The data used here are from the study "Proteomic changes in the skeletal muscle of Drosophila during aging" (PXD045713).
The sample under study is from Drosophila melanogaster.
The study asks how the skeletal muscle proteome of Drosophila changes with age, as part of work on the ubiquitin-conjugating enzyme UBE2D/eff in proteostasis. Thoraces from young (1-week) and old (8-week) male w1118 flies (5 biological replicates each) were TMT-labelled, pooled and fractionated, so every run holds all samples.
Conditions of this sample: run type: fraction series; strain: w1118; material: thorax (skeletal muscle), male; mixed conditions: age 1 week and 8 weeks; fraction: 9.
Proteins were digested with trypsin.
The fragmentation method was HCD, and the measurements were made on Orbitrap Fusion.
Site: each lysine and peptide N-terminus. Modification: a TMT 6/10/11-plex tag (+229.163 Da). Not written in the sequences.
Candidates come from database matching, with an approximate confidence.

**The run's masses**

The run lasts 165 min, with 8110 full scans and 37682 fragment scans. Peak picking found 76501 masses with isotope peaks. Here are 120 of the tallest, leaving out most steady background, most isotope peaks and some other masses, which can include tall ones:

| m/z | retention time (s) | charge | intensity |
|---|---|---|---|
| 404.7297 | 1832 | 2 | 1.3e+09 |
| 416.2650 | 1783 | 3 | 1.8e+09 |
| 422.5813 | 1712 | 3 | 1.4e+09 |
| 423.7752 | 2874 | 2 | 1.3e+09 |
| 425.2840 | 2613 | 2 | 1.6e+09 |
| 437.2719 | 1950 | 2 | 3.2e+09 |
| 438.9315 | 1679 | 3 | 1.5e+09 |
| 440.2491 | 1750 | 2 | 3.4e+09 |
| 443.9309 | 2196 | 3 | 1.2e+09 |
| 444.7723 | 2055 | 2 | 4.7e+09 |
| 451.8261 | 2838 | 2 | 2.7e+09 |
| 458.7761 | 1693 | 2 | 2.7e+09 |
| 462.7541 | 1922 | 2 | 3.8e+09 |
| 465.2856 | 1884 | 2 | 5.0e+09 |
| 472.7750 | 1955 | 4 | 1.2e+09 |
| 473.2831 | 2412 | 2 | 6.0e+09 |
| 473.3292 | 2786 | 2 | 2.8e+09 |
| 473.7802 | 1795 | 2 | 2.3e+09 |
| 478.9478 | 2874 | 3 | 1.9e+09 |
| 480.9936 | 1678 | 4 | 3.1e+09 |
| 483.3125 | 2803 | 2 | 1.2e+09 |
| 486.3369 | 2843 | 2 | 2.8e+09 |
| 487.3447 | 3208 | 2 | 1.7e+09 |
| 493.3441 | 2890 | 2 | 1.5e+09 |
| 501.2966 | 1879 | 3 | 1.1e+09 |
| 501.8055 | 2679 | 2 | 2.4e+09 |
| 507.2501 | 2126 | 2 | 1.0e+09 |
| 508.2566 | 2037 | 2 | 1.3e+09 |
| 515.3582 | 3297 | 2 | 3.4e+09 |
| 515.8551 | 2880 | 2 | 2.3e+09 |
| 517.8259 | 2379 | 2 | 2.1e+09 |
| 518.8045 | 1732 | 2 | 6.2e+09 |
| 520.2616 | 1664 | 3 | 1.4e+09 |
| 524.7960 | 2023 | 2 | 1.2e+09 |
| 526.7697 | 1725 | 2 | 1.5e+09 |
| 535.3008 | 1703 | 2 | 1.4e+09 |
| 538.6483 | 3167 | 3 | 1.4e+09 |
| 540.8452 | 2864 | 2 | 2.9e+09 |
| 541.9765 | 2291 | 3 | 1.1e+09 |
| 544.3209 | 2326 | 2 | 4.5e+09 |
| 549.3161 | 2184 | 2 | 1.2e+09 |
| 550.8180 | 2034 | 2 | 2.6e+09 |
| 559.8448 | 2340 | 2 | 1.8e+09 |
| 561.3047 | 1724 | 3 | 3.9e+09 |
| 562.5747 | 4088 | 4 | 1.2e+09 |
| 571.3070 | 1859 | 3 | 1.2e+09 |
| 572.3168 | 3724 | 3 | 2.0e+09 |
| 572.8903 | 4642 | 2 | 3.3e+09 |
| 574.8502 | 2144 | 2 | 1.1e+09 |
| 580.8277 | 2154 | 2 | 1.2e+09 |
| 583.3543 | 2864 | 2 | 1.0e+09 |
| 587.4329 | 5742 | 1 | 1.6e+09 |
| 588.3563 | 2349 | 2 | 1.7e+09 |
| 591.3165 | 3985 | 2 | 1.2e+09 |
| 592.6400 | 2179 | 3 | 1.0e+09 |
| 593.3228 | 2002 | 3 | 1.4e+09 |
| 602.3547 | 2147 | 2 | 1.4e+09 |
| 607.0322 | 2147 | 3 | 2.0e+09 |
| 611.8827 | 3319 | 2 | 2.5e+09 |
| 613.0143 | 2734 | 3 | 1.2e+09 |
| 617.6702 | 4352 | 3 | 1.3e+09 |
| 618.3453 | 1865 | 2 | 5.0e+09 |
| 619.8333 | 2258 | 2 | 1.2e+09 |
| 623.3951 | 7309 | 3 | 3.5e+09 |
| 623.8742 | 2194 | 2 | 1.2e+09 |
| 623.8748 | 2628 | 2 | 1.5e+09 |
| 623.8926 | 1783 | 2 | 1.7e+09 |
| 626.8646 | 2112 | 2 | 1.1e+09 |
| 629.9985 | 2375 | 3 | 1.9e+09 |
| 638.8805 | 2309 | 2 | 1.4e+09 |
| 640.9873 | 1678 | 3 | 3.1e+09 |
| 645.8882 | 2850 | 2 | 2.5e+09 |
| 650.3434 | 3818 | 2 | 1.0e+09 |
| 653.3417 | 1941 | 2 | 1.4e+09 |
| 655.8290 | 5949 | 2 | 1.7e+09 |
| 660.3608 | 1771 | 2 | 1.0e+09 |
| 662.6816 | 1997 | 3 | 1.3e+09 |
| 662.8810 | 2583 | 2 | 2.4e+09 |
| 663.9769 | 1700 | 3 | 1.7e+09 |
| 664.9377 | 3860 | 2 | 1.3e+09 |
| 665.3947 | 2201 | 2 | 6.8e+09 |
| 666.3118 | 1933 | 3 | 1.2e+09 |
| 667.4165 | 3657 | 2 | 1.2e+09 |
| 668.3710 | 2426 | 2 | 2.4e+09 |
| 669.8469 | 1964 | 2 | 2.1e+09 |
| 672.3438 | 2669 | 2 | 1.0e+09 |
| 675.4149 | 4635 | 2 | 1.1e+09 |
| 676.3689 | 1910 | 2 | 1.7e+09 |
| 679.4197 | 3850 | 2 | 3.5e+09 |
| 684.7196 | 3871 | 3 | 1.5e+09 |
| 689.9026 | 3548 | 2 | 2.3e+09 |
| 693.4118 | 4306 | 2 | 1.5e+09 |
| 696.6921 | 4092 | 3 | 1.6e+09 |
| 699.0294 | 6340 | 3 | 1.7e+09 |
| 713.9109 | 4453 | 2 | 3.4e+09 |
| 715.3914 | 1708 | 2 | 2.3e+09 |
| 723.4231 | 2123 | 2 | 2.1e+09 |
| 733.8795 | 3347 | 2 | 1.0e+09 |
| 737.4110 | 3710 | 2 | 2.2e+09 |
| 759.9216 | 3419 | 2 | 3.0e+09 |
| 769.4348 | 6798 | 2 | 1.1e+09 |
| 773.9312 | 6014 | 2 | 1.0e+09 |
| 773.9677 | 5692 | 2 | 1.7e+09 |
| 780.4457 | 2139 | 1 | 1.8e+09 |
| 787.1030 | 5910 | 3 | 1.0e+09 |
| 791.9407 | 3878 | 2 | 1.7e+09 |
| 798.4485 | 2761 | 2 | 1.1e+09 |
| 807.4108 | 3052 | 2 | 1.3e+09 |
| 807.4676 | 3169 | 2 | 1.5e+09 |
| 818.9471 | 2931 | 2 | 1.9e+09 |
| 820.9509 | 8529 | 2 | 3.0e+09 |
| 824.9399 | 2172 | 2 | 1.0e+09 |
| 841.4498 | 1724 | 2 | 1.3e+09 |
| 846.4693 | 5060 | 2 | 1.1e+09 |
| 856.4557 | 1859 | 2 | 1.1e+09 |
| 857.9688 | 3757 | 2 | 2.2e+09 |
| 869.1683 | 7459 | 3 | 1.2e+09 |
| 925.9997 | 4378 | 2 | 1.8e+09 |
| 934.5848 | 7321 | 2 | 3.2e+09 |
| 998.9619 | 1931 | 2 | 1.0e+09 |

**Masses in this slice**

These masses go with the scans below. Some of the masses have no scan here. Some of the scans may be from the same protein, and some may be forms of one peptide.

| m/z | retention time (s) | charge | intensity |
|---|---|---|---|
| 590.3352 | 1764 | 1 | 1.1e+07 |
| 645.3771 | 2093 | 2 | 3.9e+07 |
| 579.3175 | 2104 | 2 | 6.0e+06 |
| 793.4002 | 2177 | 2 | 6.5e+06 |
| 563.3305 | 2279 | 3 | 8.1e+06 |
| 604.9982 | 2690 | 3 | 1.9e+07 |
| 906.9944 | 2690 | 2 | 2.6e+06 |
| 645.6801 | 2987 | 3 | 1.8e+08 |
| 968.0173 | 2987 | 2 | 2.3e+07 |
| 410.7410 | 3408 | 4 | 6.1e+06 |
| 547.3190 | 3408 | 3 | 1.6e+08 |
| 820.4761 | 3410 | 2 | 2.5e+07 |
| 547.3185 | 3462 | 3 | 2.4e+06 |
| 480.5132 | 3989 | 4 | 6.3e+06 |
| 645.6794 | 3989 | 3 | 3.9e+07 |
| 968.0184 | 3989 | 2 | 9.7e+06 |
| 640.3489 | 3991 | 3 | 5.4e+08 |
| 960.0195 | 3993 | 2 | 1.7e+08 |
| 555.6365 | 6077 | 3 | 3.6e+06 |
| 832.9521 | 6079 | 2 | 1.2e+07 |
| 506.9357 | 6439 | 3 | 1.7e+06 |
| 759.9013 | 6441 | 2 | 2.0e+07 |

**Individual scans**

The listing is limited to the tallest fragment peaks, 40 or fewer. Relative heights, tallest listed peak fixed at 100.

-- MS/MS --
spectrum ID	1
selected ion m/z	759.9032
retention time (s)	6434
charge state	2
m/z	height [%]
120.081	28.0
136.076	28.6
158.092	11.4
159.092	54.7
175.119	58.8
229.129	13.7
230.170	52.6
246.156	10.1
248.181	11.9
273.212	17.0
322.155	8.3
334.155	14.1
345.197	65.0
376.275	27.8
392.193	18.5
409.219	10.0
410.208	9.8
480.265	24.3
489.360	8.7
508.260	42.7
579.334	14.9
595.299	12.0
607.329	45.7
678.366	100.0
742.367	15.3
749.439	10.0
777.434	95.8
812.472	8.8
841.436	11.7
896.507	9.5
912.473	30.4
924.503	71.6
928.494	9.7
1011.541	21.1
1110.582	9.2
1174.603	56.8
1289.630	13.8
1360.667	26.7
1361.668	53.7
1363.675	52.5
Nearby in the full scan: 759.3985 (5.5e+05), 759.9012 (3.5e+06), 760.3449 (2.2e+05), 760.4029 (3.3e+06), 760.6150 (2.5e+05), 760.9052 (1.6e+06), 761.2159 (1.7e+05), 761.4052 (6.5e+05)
Possible peptides: {"DYVAVFWYAR": "99%"}
From: Hulk, isoform F (hlk, E1JGY6)
Assignments: 120.081 (immonium F), 136.076 (immonium Y), 158.092 (y1-NH3+), 159.092 (immonium W), 175.119 (y1+), 229.129 (y2-NH3+), 230.170 (tag ion), 246.156 (y2+), 334.155 (internal-FW), 345.197 (b1+), 392.193 (y3-NH3+), 409.219 (y3+), 480.265 (a2+), 508.260 (b2+), 579.334 (a3+), 595.299 (y4+), 607.329 (b3+), 678.366 (b4+), 742.367 (y5+), 749.439 (a5+), 777.434 (b5+), 841.436 (y6+), 896.507 (a6+), 912.473 (y7+), 924.503 (b6+), 1011.541 (y8+), 1110.582 (b7+), 1174.603 (y9+)

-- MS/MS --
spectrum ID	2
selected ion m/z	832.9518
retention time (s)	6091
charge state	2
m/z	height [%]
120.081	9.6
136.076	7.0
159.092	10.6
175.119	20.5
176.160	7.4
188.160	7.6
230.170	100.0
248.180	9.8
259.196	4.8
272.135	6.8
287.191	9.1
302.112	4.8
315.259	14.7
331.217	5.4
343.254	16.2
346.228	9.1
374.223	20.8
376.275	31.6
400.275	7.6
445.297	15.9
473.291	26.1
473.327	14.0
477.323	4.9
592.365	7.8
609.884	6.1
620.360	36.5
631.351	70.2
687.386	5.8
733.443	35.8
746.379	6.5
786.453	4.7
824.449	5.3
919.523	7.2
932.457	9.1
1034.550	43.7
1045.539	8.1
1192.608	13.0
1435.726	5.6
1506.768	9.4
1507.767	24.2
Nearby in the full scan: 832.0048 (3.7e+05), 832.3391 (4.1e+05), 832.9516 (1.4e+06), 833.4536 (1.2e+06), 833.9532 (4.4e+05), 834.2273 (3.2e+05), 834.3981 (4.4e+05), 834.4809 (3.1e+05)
Possible peptides: {"GSVFLWDLQTNR": "99%"}
From: IP10750p (betaG, Q1WWB7)
Assignments: 120.081 (immonium F), 159.092 (immonium W), 175.119 (y1+), 230.170 (tag ion), 259.196 (a1+), 272.135 (y2-NH3+), 287.191 (b1+), 302.112 (internal-WD), 346.228 (a2+), 374.223 (b2+), 445.297 (a3+), 473.291 (b3+), 592.365 (a4+), 620.360 (b4+), 631.351 (y5+), 733.443 (b5+), 746.379 (y6+), 919.523 (b6+), 932.457 (y7+), 1034.550 (b7+), 1045.539 (y8+), 1192.608 (y9+)

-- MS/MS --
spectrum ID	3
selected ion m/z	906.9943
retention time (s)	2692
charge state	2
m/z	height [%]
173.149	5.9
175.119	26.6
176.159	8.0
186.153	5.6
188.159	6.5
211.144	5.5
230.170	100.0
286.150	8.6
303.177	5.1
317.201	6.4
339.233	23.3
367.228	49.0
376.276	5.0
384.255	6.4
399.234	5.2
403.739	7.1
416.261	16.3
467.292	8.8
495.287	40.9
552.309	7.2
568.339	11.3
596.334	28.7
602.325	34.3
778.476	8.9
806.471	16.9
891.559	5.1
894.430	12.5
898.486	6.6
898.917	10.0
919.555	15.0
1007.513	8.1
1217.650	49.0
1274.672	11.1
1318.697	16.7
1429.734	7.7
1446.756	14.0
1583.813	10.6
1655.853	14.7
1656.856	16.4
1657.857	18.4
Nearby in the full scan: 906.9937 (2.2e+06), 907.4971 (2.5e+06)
Possible peptides: {"HQTPIIYEGELQR": "99%"}
From: Hulk, isoform F (hlk, E1JGY6)
Assignments: 175.119 (y1+), 211.144 (internal-PI), 230.170 (tag ion), 286.150 (y2-NH3+), 303.177 (y2+), 339.233 (a1+), 367.228 (b1+), 399.234 (y3-NH3+), 416.261 (y3+), 467.292 (a2+), 495.287 (b2+), 568.339 (a3+), 596.334 (b3+), 602.325 (y5+), 778.476 (a5+), 806.471 (b5+), 891.559 (a6+), 894.430 (y7+), 898.486 (p-NH3++), 919.555 (b6+), 1007.513 (y8+), 1217.650 (y10+), 1318.697 (y11+), 1429.734 (y12-NH3+), 1446.756 (y12+)

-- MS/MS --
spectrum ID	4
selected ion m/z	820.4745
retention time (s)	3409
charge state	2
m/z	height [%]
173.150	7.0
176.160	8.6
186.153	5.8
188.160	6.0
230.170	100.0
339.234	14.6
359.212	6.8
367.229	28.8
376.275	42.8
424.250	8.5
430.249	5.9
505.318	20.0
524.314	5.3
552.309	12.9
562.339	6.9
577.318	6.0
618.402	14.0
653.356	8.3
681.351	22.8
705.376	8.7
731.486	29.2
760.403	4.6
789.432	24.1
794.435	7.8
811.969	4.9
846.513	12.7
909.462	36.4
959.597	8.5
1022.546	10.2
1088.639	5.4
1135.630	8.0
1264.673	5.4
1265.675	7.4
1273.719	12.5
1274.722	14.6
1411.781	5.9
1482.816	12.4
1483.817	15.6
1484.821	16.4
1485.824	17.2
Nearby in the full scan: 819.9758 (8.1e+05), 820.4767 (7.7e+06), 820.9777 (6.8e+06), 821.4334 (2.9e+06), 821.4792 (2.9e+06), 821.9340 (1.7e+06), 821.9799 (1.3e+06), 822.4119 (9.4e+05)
Possible peptides: {"HGQEIDLLEK": "99%"}
From: Lamin Dm0 (Lam, P08928)
Assignments: 230.170 (tag ion), 339.234 (a1+), 367.229 (b1+), 376.275 (y1+), 424.250 (b2+), 505.318 (y2+), 524.314 (a3+), 552.309 (b3+), 618.402 (y3+), 653.356 (a4+), 681.351 (b4+), 731.486 (y4+), 794.435 (b5+), 846.513 (y5+), 909.462 (b6+), 959.597 (y6+), 1022.546 (b7+), 1088.639 (y7+), 1135.630 (b8+), 1264.673 (b9+), 1265.675 (b9+ isotope), 1273.719 (y9+), 1274.722 (y9+ isotope)

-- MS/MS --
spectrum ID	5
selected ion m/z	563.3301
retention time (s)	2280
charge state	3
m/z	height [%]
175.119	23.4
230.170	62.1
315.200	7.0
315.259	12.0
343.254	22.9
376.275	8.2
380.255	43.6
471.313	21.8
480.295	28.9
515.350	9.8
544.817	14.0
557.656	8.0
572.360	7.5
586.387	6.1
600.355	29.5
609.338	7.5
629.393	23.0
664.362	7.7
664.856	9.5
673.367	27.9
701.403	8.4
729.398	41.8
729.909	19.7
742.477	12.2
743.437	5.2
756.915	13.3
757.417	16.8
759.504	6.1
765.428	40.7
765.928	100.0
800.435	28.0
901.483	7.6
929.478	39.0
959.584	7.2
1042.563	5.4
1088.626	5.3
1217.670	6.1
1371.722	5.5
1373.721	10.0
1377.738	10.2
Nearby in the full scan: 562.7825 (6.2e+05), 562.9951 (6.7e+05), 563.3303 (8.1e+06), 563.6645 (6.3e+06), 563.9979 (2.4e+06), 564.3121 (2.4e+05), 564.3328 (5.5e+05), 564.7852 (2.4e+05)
Possible peptides: {"LQEEAELNKR": "99%"}
From: Transport and Golgi organization protein 1 (Tango1, Q9VMA7)
Assignments: 175.119 (y1+), 230.170 (tag ion), 315.200 (y3-NH3++), 315.259 (a1+), 343.254 (b1+), 380.255 (y4++), 471.313 (b2+), 480.295 (y6++), 515.350 (y2-NH3+), 544.817 (y7++), 557.656 (p-NH3+++), 572.360 (a3+), 600.355 (b3+), 609.338 (y8++), 629.393 (y3-NH3+), 664.362 (y9-H2O++), 664.856 (y9-NH3++), 673.367 (y9++), 701.403 (a4+), 729.398 (b4+), 742.477 (y4-NH3+), 759.504 (y4+), 800.435 (b5+), 901.483 (a6+), 929.478 (b6+), 959.584 (y6+), 1042.563 (b7+), 1088.626 (y7+), 1217.670 (y8+)

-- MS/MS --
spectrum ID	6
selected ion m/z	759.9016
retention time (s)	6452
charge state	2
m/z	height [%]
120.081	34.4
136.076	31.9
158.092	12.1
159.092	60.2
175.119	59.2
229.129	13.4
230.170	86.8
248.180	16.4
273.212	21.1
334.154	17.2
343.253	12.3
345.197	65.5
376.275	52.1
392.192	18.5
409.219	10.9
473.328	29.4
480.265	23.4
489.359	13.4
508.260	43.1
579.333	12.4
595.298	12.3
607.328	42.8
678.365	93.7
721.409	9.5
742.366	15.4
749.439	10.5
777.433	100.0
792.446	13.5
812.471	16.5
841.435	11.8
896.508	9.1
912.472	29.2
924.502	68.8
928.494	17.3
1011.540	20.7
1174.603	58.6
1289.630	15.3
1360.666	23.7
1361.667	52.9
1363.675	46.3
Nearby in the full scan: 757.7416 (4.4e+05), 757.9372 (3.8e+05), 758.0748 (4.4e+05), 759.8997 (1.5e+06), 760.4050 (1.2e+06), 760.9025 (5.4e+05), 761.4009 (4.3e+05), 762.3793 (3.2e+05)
The same precursor as scan 1 and at about the same time. The peaks in common include scan 1's y1+, y3+, y4+, y5+, y6+, y7+, y8+ and y9+.
Possible peptides: {"DYVAVFWYAR": "99%"}
From: Hulk, isoform F (hlk, E1JGY6)
Assignments: 120.081 (immonium F), 136.076 (immonium Y), 158.092 (y1-NH3+), 159.092 (immonium W), 175.119 (y1+), 229.129 (y2-NH3+), 230.170 (tag ion), 334.154 (internal-FW), 345.197 (b1+), 392.192 (y3-NH3+), 409.219 (y3+), 480.265 (a2+), 508.260 (b2+), 579.333 (a3+), 595.298 (y4+), 607.328 (b3+), 678.365 (b4+), 742.366 (y5+), 749.439 (a5+), 777.433 (b5+), 841.435 (y6+), 896.508 (a6+), 912.472 (y7+), 924.502 (b6+), 1011.540 (y8+), 1174.603 (y9+)

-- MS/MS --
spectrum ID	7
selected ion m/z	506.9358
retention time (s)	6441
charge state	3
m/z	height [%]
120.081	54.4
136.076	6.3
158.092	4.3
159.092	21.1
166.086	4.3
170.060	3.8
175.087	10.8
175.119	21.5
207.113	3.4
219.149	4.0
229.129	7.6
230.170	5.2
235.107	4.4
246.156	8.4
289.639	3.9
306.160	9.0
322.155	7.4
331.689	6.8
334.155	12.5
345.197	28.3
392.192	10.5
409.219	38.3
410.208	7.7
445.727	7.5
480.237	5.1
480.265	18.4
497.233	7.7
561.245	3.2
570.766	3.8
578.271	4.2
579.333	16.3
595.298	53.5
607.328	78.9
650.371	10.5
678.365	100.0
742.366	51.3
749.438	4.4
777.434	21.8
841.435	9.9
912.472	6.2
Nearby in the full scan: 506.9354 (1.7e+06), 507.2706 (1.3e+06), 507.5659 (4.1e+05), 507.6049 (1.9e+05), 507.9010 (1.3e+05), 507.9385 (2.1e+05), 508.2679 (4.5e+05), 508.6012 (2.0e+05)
Same neutral mass as scan 6, in a different charge state and at about the same time. The peaks in common include that scan's b4+, b5+, y1+, y3+, y4+, y5+, y6+ and y7+.
Possible peptides: {"DYVAVFWYAR": "99%"}
From: Hulk, isoform F (hlk, E1JGY6)
Assignments: 120.081 (immonium F), 136.076 (immonium Y), 158.092 (y1-NH3+), 159.092 (immonium W), 175.119 (y1+), 207.113 (internal-YA-CO), 229.129 (y2-NH3+), 230.170 (tag ion), 235.107 (internal-YA), 246.156 (y2+), 289.639 (y4-NH3++), 306.160 (internal-FW-CO), 334.155 (internal-FW), 345.197 (b1+), 392.192 (y3-NH3+), 409.219 (y3+), 480.265 (a2+), 578.271 (y4-NH3+), 579.333 (a3+), 595.298 (y4+), 607.328 (b3+), 650.371 (a4+), 678.365 (b4+), 742.366 (y5+), 749.438 (a5+), 777.434 (b5+), 841.435 (y6+), 912.472 (y7+)

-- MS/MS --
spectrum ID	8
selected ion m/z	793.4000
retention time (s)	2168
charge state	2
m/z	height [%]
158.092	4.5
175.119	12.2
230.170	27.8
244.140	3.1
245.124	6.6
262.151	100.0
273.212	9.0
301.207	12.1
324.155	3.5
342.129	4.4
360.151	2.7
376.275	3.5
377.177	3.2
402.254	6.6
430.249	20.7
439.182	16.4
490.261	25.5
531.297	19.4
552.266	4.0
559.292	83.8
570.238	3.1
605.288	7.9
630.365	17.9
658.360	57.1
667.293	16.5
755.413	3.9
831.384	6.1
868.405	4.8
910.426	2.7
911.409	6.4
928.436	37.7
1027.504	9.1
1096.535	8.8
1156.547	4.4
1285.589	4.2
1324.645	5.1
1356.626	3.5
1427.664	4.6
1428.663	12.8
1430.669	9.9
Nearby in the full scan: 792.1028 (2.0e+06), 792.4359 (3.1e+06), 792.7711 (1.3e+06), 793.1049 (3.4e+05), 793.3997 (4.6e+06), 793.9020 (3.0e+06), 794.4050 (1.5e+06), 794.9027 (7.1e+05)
Possible peptides: {"AEEVPPEDIDSR": "99%"}
From: Peptide deformylase (CG31373, Q4V5F8)
Assignments: 158.092 (y1-NH3+), 175.119 (y1+), 230.170 (tag ion), 244.140 (y2-H2O+), 245.124 (y2-NH3+), 262.151 (y2+), 273.212 (a1+), 301.207 (b1+), 324.155 (internal-PPE), 342.129 (internal-PED), 360.151 (y3-NH3+), 377.177 (y3+), 402.254 (a2+), 430.249 (b2+), 439.182 (internal-PPED), 490.261 (y4+), 531.297 (a3+), 552.266 (internal-PPEDI), 559.292 (b3+), 570.238 (internal-PEDID), 605.288 (y5+), 630.365 (a4+), 658.360 (b4+), 667.293 (internal-PPEDID), 755.413 (b5+), 831.384 (y7+), 910.426 (y8-H2O+), 911.409 (y8-NH3+), 928.436 (y8+), 1027.504 (y9+), 1096.535 (b8+), 1156.547 (y10+), 1285.589 (y11+), 1324.645 (b10+)

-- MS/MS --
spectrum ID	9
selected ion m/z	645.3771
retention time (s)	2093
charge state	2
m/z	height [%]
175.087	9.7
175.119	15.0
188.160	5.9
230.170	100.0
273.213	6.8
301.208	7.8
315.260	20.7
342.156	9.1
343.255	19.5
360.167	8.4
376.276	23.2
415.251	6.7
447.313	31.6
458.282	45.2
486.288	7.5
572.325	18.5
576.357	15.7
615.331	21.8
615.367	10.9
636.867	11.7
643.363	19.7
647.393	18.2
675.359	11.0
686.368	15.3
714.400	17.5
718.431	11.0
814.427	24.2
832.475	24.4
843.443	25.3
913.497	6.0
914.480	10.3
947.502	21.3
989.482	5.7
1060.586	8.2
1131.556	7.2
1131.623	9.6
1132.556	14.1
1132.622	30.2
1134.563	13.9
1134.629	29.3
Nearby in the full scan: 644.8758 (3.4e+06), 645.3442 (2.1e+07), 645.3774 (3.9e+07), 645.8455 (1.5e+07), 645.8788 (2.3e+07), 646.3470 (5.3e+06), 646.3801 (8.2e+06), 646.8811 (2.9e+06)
Possible peptides: {"IDNAAEAK": "99%"}
From: Hulk, isoform F (hlk, E1JGY6)
Assignments: 230.170 (tag ion), 315.260 (a1+), 343.255 (b1+), 376.276 (y1+), 447.313 (y2+), 458.282 (b2+), 572.325 (b3+), 576.357 (y3+), 615.367 (a4+), 636.867 (p-NH3++), 643.363 (b4+), 647.393 (y4+), 714.400 (b5+), 718.431 (y5+), 832.475 (y6+), 843.443 (b6+), 914.480 (b7+), 947.502 (y7+)

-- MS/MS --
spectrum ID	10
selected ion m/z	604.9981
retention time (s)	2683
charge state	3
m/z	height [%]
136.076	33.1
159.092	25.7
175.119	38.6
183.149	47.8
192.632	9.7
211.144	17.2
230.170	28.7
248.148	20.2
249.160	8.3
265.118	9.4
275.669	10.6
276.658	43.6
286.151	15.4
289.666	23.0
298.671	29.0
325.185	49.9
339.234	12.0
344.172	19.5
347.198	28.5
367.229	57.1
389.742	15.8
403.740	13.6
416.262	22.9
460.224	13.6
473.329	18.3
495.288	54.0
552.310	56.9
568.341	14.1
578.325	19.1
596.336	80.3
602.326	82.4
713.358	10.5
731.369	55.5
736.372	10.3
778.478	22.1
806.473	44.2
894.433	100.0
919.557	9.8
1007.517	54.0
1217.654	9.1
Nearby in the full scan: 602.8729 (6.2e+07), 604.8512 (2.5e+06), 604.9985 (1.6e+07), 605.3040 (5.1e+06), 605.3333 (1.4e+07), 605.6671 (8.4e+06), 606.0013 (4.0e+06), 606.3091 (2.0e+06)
The same neutral mass as scan 3, at another charge and at about the same time. The peaks in common include scan 3's b5+, b6+, y1+, y3+, y5+, y7+, y8+ and y10+.
Possible peptides: {"HQTPIIYEGELQR": "99%"}
From: Hulk, isoform F (hlk, E1JGY6)
Assignments: 136.076 (immonium Y), 175.119 (y1+), 183.149 (internal-PI-CO), 211.144 (internal-PI), 230.170 (tag ion), 248.148 (b2++), 286.151 (y2-NH3+), 289.666 (b3-H2O++), 298.671 (b3++), 339.234 (a1+), 347.198 (b4++), 367.229 (b1+), 403.740 (b5++), 416.262 (y3+), 495.288 (b2+), 568.341 (a3+), 578.325 (b3-H2O+), 596.336 (b3+), 602.326 (y5+), 713.358 (y6-H2O+), 731.369 (y6+), 778.478 (a5+), 806.473 (b5+), 894.433 (y7+), 919.557 (b6+), 1007.517 (y8+), 1217.654 (y10+)

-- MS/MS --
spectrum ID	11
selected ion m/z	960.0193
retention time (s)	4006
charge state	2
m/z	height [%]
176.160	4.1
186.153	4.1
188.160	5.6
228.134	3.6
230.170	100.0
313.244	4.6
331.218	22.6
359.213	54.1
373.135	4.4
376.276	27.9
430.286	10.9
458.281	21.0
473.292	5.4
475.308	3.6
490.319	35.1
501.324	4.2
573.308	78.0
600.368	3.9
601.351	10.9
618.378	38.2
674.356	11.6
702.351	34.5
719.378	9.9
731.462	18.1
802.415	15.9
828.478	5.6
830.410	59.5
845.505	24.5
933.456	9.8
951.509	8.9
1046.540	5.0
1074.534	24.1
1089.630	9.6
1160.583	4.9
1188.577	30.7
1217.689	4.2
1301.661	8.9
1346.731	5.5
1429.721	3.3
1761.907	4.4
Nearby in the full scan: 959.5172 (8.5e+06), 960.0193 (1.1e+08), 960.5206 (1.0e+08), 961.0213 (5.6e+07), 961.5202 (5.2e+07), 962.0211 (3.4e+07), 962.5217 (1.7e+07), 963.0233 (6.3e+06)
Possible peptides: {"EVDEQMLNIQNK": "99%"}
From: Tubulin beta-1 chain (betaTub56D, Q24560) (or a close relative)
Assignments: 228.134 (internal-LN), 230.170 (tag ion), 331.218 (a1+), 359.213 (b1+), 373.135 (internal-DEQ), 376.276 (y1+), 430.286 (a2+), 458.281 (b2+), 473.292 (y2-NH3+), 490.319 (y2+), 573.308 (b3+), 600.368 (y3-H2O+), 601.351 (y3-NH3+), 618.378 (y3+), 674.356 (a4+), 702.351 (b4+), 731.462 (y4+), 802.415 (a5+), 828.478 (y5-NH3+), 830.410 (b5+), 845.505 (y5+), 951.509 (p-NH3++), 1046.540 (a7+), 1074.534 (b7+), 1089.630 (y7+), 1160.583 (a8+), 1188.577 (b8+), 1217.689 (y8+), 1301.661 (b9+), 1346.731 (y9+), 1429.721 (b10+)

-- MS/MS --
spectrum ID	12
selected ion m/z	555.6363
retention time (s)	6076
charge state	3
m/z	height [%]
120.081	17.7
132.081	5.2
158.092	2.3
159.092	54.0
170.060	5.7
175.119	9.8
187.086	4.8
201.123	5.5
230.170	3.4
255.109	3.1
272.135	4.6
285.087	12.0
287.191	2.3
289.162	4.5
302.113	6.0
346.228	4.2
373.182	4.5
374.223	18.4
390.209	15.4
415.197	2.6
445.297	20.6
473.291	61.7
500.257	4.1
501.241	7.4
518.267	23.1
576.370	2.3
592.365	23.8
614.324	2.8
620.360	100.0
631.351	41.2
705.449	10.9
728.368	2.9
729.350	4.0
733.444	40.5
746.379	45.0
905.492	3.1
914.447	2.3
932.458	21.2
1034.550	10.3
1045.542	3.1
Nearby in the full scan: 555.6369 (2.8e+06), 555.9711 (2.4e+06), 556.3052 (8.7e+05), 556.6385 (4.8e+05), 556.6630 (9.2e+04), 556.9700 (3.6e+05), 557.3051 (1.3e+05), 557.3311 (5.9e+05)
Same neutral mass as scan 2, in a different charge state and at about the same time. Recurring here: that scan's b4+, b5+, b7+, y1+, y5+, y6+, y7+ and y8+.
Possible peptides: {"GSVFLWDLQTNR": "99%"}
From: IP10750p (betaG, Q1WWB7)
Assignments: 120.081 (immonium F), 158.092 (y1-NH3+), 159.092 (immonium W), 175.119 (y1+), 230.170 (tag ion), 272.135 (y2-NH3+), 287.191 (b1+), 289.162 (y2+), 302.113 (internal-WD), 346.228 (a2+), 373.182 (y3-NH3+), 374.223 (b2+), 390.209 (y3+), 415.197 (internal-LWD), 445.297 (a3+), 473.291 (b3+), 500.257 (y4-H2O+), 501.241 (y4-NH3+), 518.267 (y4+), 592.365 (a4+), 614.324 (y5-NH3+), 620.360 (b4+), 631.351 (y5+), 705.449 (a5+), 728.368 (y6-H2O+), 729.350 (y6-NH3+), 733.444 (b5+), 746.379 (y6+), 914.447 (y7-H2O+), 932.458 (y7+), 1034.550 (b7+), 1045.542 (y8+)

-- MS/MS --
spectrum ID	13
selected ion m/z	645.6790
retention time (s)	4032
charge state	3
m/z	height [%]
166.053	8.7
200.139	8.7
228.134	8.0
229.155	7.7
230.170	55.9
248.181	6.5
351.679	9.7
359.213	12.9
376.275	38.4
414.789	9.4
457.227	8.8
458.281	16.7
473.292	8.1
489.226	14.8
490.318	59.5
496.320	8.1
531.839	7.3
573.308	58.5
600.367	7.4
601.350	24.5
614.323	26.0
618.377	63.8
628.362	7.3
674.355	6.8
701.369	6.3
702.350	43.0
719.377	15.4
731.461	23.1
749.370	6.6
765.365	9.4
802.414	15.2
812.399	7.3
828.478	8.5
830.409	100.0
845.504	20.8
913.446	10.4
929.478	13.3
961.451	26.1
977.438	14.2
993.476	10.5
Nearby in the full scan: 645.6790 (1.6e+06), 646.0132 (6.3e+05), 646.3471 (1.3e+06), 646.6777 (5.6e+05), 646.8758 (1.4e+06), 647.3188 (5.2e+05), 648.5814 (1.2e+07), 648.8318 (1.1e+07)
Compared with scan 11, this peptide measures about 15.99 Da heavier. The peaks in common include that scan's b3+, b4+, b5+, y1+, y2+, y3+, y4+ and y5+.
Possible peptides: {"EVDEQM(ox)LNIQNK": "99%"}
From: Tubulin beta-1 chain (betaTub56D, Q24560) (or a close relative)
Assignments: 200.139 (internal-LN-CO), 228.134 (internal-LN), 230.170 (tag ion), 359.213 (b1+), 376.275 (y1+), 458.281 (b2+), 473.292 (y2-NH3+), 490.318 (y2+), 573.308 (b3+), 600.367 (y3-H2O+), 601.350 (y3-NH3+), 618.377 (y3+), 674.355 (a4+), 702.350 (b4+), 731.461 (y4+), 802.414 (a5+), 812.399 (b5-H2O+), 828.478 (y5-NH3+), 830.409 (b5+), 845.504 (y5+), 913.446 (b6-CH4SO+), 977.438 (b6+)

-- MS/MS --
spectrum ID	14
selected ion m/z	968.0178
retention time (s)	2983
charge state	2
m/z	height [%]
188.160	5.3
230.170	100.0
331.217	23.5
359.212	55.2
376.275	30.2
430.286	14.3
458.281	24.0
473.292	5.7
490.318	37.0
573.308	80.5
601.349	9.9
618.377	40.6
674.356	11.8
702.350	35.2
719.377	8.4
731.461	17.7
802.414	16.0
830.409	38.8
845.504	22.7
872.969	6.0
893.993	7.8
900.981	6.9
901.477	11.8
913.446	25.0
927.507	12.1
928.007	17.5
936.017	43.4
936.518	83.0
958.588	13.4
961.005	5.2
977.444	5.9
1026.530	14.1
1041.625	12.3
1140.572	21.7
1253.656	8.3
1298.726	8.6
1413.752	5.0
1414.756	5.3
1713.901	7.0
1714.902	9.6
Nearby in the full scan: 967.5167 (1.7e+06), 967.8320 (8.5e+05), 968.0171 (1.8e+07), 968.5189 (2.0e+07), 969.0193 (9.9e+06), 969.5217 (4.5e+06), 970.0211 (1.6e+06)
Same neutral mass as scan 13, in a different charge state, but 17 min earlier. Shared peaks include that scan's b4+, b5+, b6+, y1+, y2+, y3+, y4+ and y5+.
Possible peptides: {"EVDEQM(ox)LNIQNK": "99%"}
From: Tubulin beta-1 chain (betaTub56D, Q24560) (or a close relative)
Assignments: 230.170 (tag ion), 331.217 (a1+), 359.212 (b1+), 376.275 (y1+), 430.286 (a2+), 458.281 (b2+), 473.292 (y2-NH3+), 490.318 (y2+), 573.308 (b3+), 601.349 (y3-NH3+), 618.377 (y3+), 674.356 (a4+), 702.350 (b4+), 731.461 (y4+), 802.414 (a5+), 830.409 (b5+), 845.504 (y5+), 913.446 (b6-CH4SO+), 936.017 (p-CH4SO++), 936.518 (p-CH4SO++ isotope), 958.588 (y6+), 977.444 (b6+), 1026.530 (b7-CH4SO+), 1041.625 (y7-CH4SO+), 1140.572 (b8-CH4SO+), 1253.656 (b9-CH4SO+), 1298.726 (y9-CH4SO+), 1413.752 (y10-CH4SO+), 1414.756 (y10-CH4SO+ isotope)

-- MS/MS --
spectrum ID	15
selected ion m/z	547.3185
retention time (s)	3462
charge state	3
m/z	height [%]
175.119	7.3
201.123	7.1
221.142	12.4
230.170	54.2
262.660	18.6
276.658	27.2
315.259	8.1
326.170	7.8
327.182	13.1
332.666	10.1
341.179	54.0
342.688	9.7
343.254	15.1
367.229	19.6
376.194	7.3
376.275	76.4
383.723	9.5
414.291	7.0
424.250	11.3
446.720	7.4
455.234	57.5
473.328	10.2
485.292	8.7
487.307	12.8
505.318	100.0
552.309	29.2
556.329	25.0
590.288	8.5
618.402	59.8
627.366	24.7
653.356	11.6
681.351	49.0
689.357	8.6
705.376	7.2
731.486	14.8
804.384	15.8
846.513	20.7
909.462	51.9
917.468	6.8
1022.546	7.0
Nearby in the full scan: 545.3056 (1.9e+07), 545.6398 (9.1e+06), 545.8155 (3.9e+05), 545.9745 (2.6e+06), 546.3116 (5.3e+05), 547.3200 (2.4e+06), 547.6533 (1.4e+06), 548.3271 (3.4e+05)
The same neutral mass as scan 4, in a different charge state. Recurring here: scan 4's b4+, b6+, b7+, y1+, y2+, y3+, y4+ and y5+.
Possible peptides: {"HGQEIDLLEK": "99%"}
From: Lamin Dm0 (Lam, P08928)
Assignments: 230.170 (tag ion), 276.658 (b3++), 332.666 (b4-NH3++), 341.179 (b4++), 367.229 (b1+), 376.275 (y1+), 424.250 (b2+), 446.720 (b6-NH3++), 455.234 (b6++), 487.307 (y2-H2O+), 505.318 (y2+), 552.309 (b3+), 618.402 (y3+), 653.356 (a4+), 681.351 (b4+), 731.486 (y4+), 846.513 (y5+), 909.462 (b6+), 1022.546 (b7+)

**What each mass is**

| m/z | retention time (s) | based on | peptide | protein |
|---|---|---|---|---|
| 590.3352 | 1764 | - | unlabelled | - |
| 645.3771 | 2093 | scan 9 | IDNAAEAK | hlk |
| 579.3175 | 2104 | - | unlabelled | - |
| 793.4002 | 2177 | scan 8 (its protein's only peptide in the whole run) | AEEVPPEDIDSR | Peptide deformylase (Q4V5F8) (rests on one peptide) |
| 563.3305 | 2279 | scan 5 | LQEEAELNKR | Tango1 |
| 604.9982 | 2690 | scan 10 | HQTPIIYEGELQR | hlk |
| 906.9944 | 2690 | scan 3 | HQTPIIYEGELQR | hlk |
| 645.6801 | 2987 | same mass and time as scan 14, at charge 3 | EVDEQM(ox)LNIQNK | betaTub56D (or a close relative) |
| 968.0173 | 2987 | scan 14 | EVDEQM(ox)LNIQNK | betaTub56D (or a close relative) |
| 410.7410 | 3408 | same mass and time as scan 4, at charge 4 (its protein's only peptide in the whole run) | HGQEIDLLEK | Lam (rests on one peptide) |
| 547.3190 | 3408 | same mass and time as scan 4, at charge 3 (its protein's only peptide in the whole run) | HGQEIDLLEK | Lam (rests on one peptide) |
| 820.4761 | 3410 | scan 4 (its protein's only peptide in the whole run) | HGQEIDLLEK | Lam (rests on one peptide) |
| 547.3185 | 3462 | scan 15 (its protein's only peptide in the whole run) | HGQEIDLLEK | Lam (rests on one peptide) |
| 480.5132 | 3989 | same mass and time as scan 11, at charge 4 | EVDEQMLNIQNK | betaTub56D (or a close relative) |
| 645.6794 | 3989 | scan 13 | EVDEQM(ox)LNIQNK | betaTub56D (or a close relative) |
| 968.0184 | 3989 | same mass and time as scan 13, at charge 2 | EVDEQM(ox)LNIQNK | betaTub56D (or a close relative) |
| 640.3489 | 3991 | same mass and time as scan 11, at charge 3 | EVDEQMLNIQNK | betaTub56D (or a close relative) |
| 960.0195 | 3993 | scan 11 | EVDEQMLNIQNK | betaTub56D (or a close relative) |
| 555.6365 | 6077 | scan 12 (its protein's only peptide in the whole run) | GSVFLWDLQTNR | betaG (rests on one peptide) |
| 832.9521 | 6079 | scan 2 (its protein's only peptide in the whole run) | GSVFLWDLQTNR | betaG (rests on one peptide) |
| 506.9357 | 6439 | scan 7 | DYVAVFWYAR | hlk |
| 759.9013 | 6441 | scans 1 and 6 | DYVAVFWYAR | hlk |

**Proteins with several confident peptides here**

- Scans 1, 3, 6, 7, 9 and 10: 3 peptides of Hulk, isoform F (hlk, E1JGY6). These scans cover residues 65-74, 245-257 and 647-654 of its 1786 residues.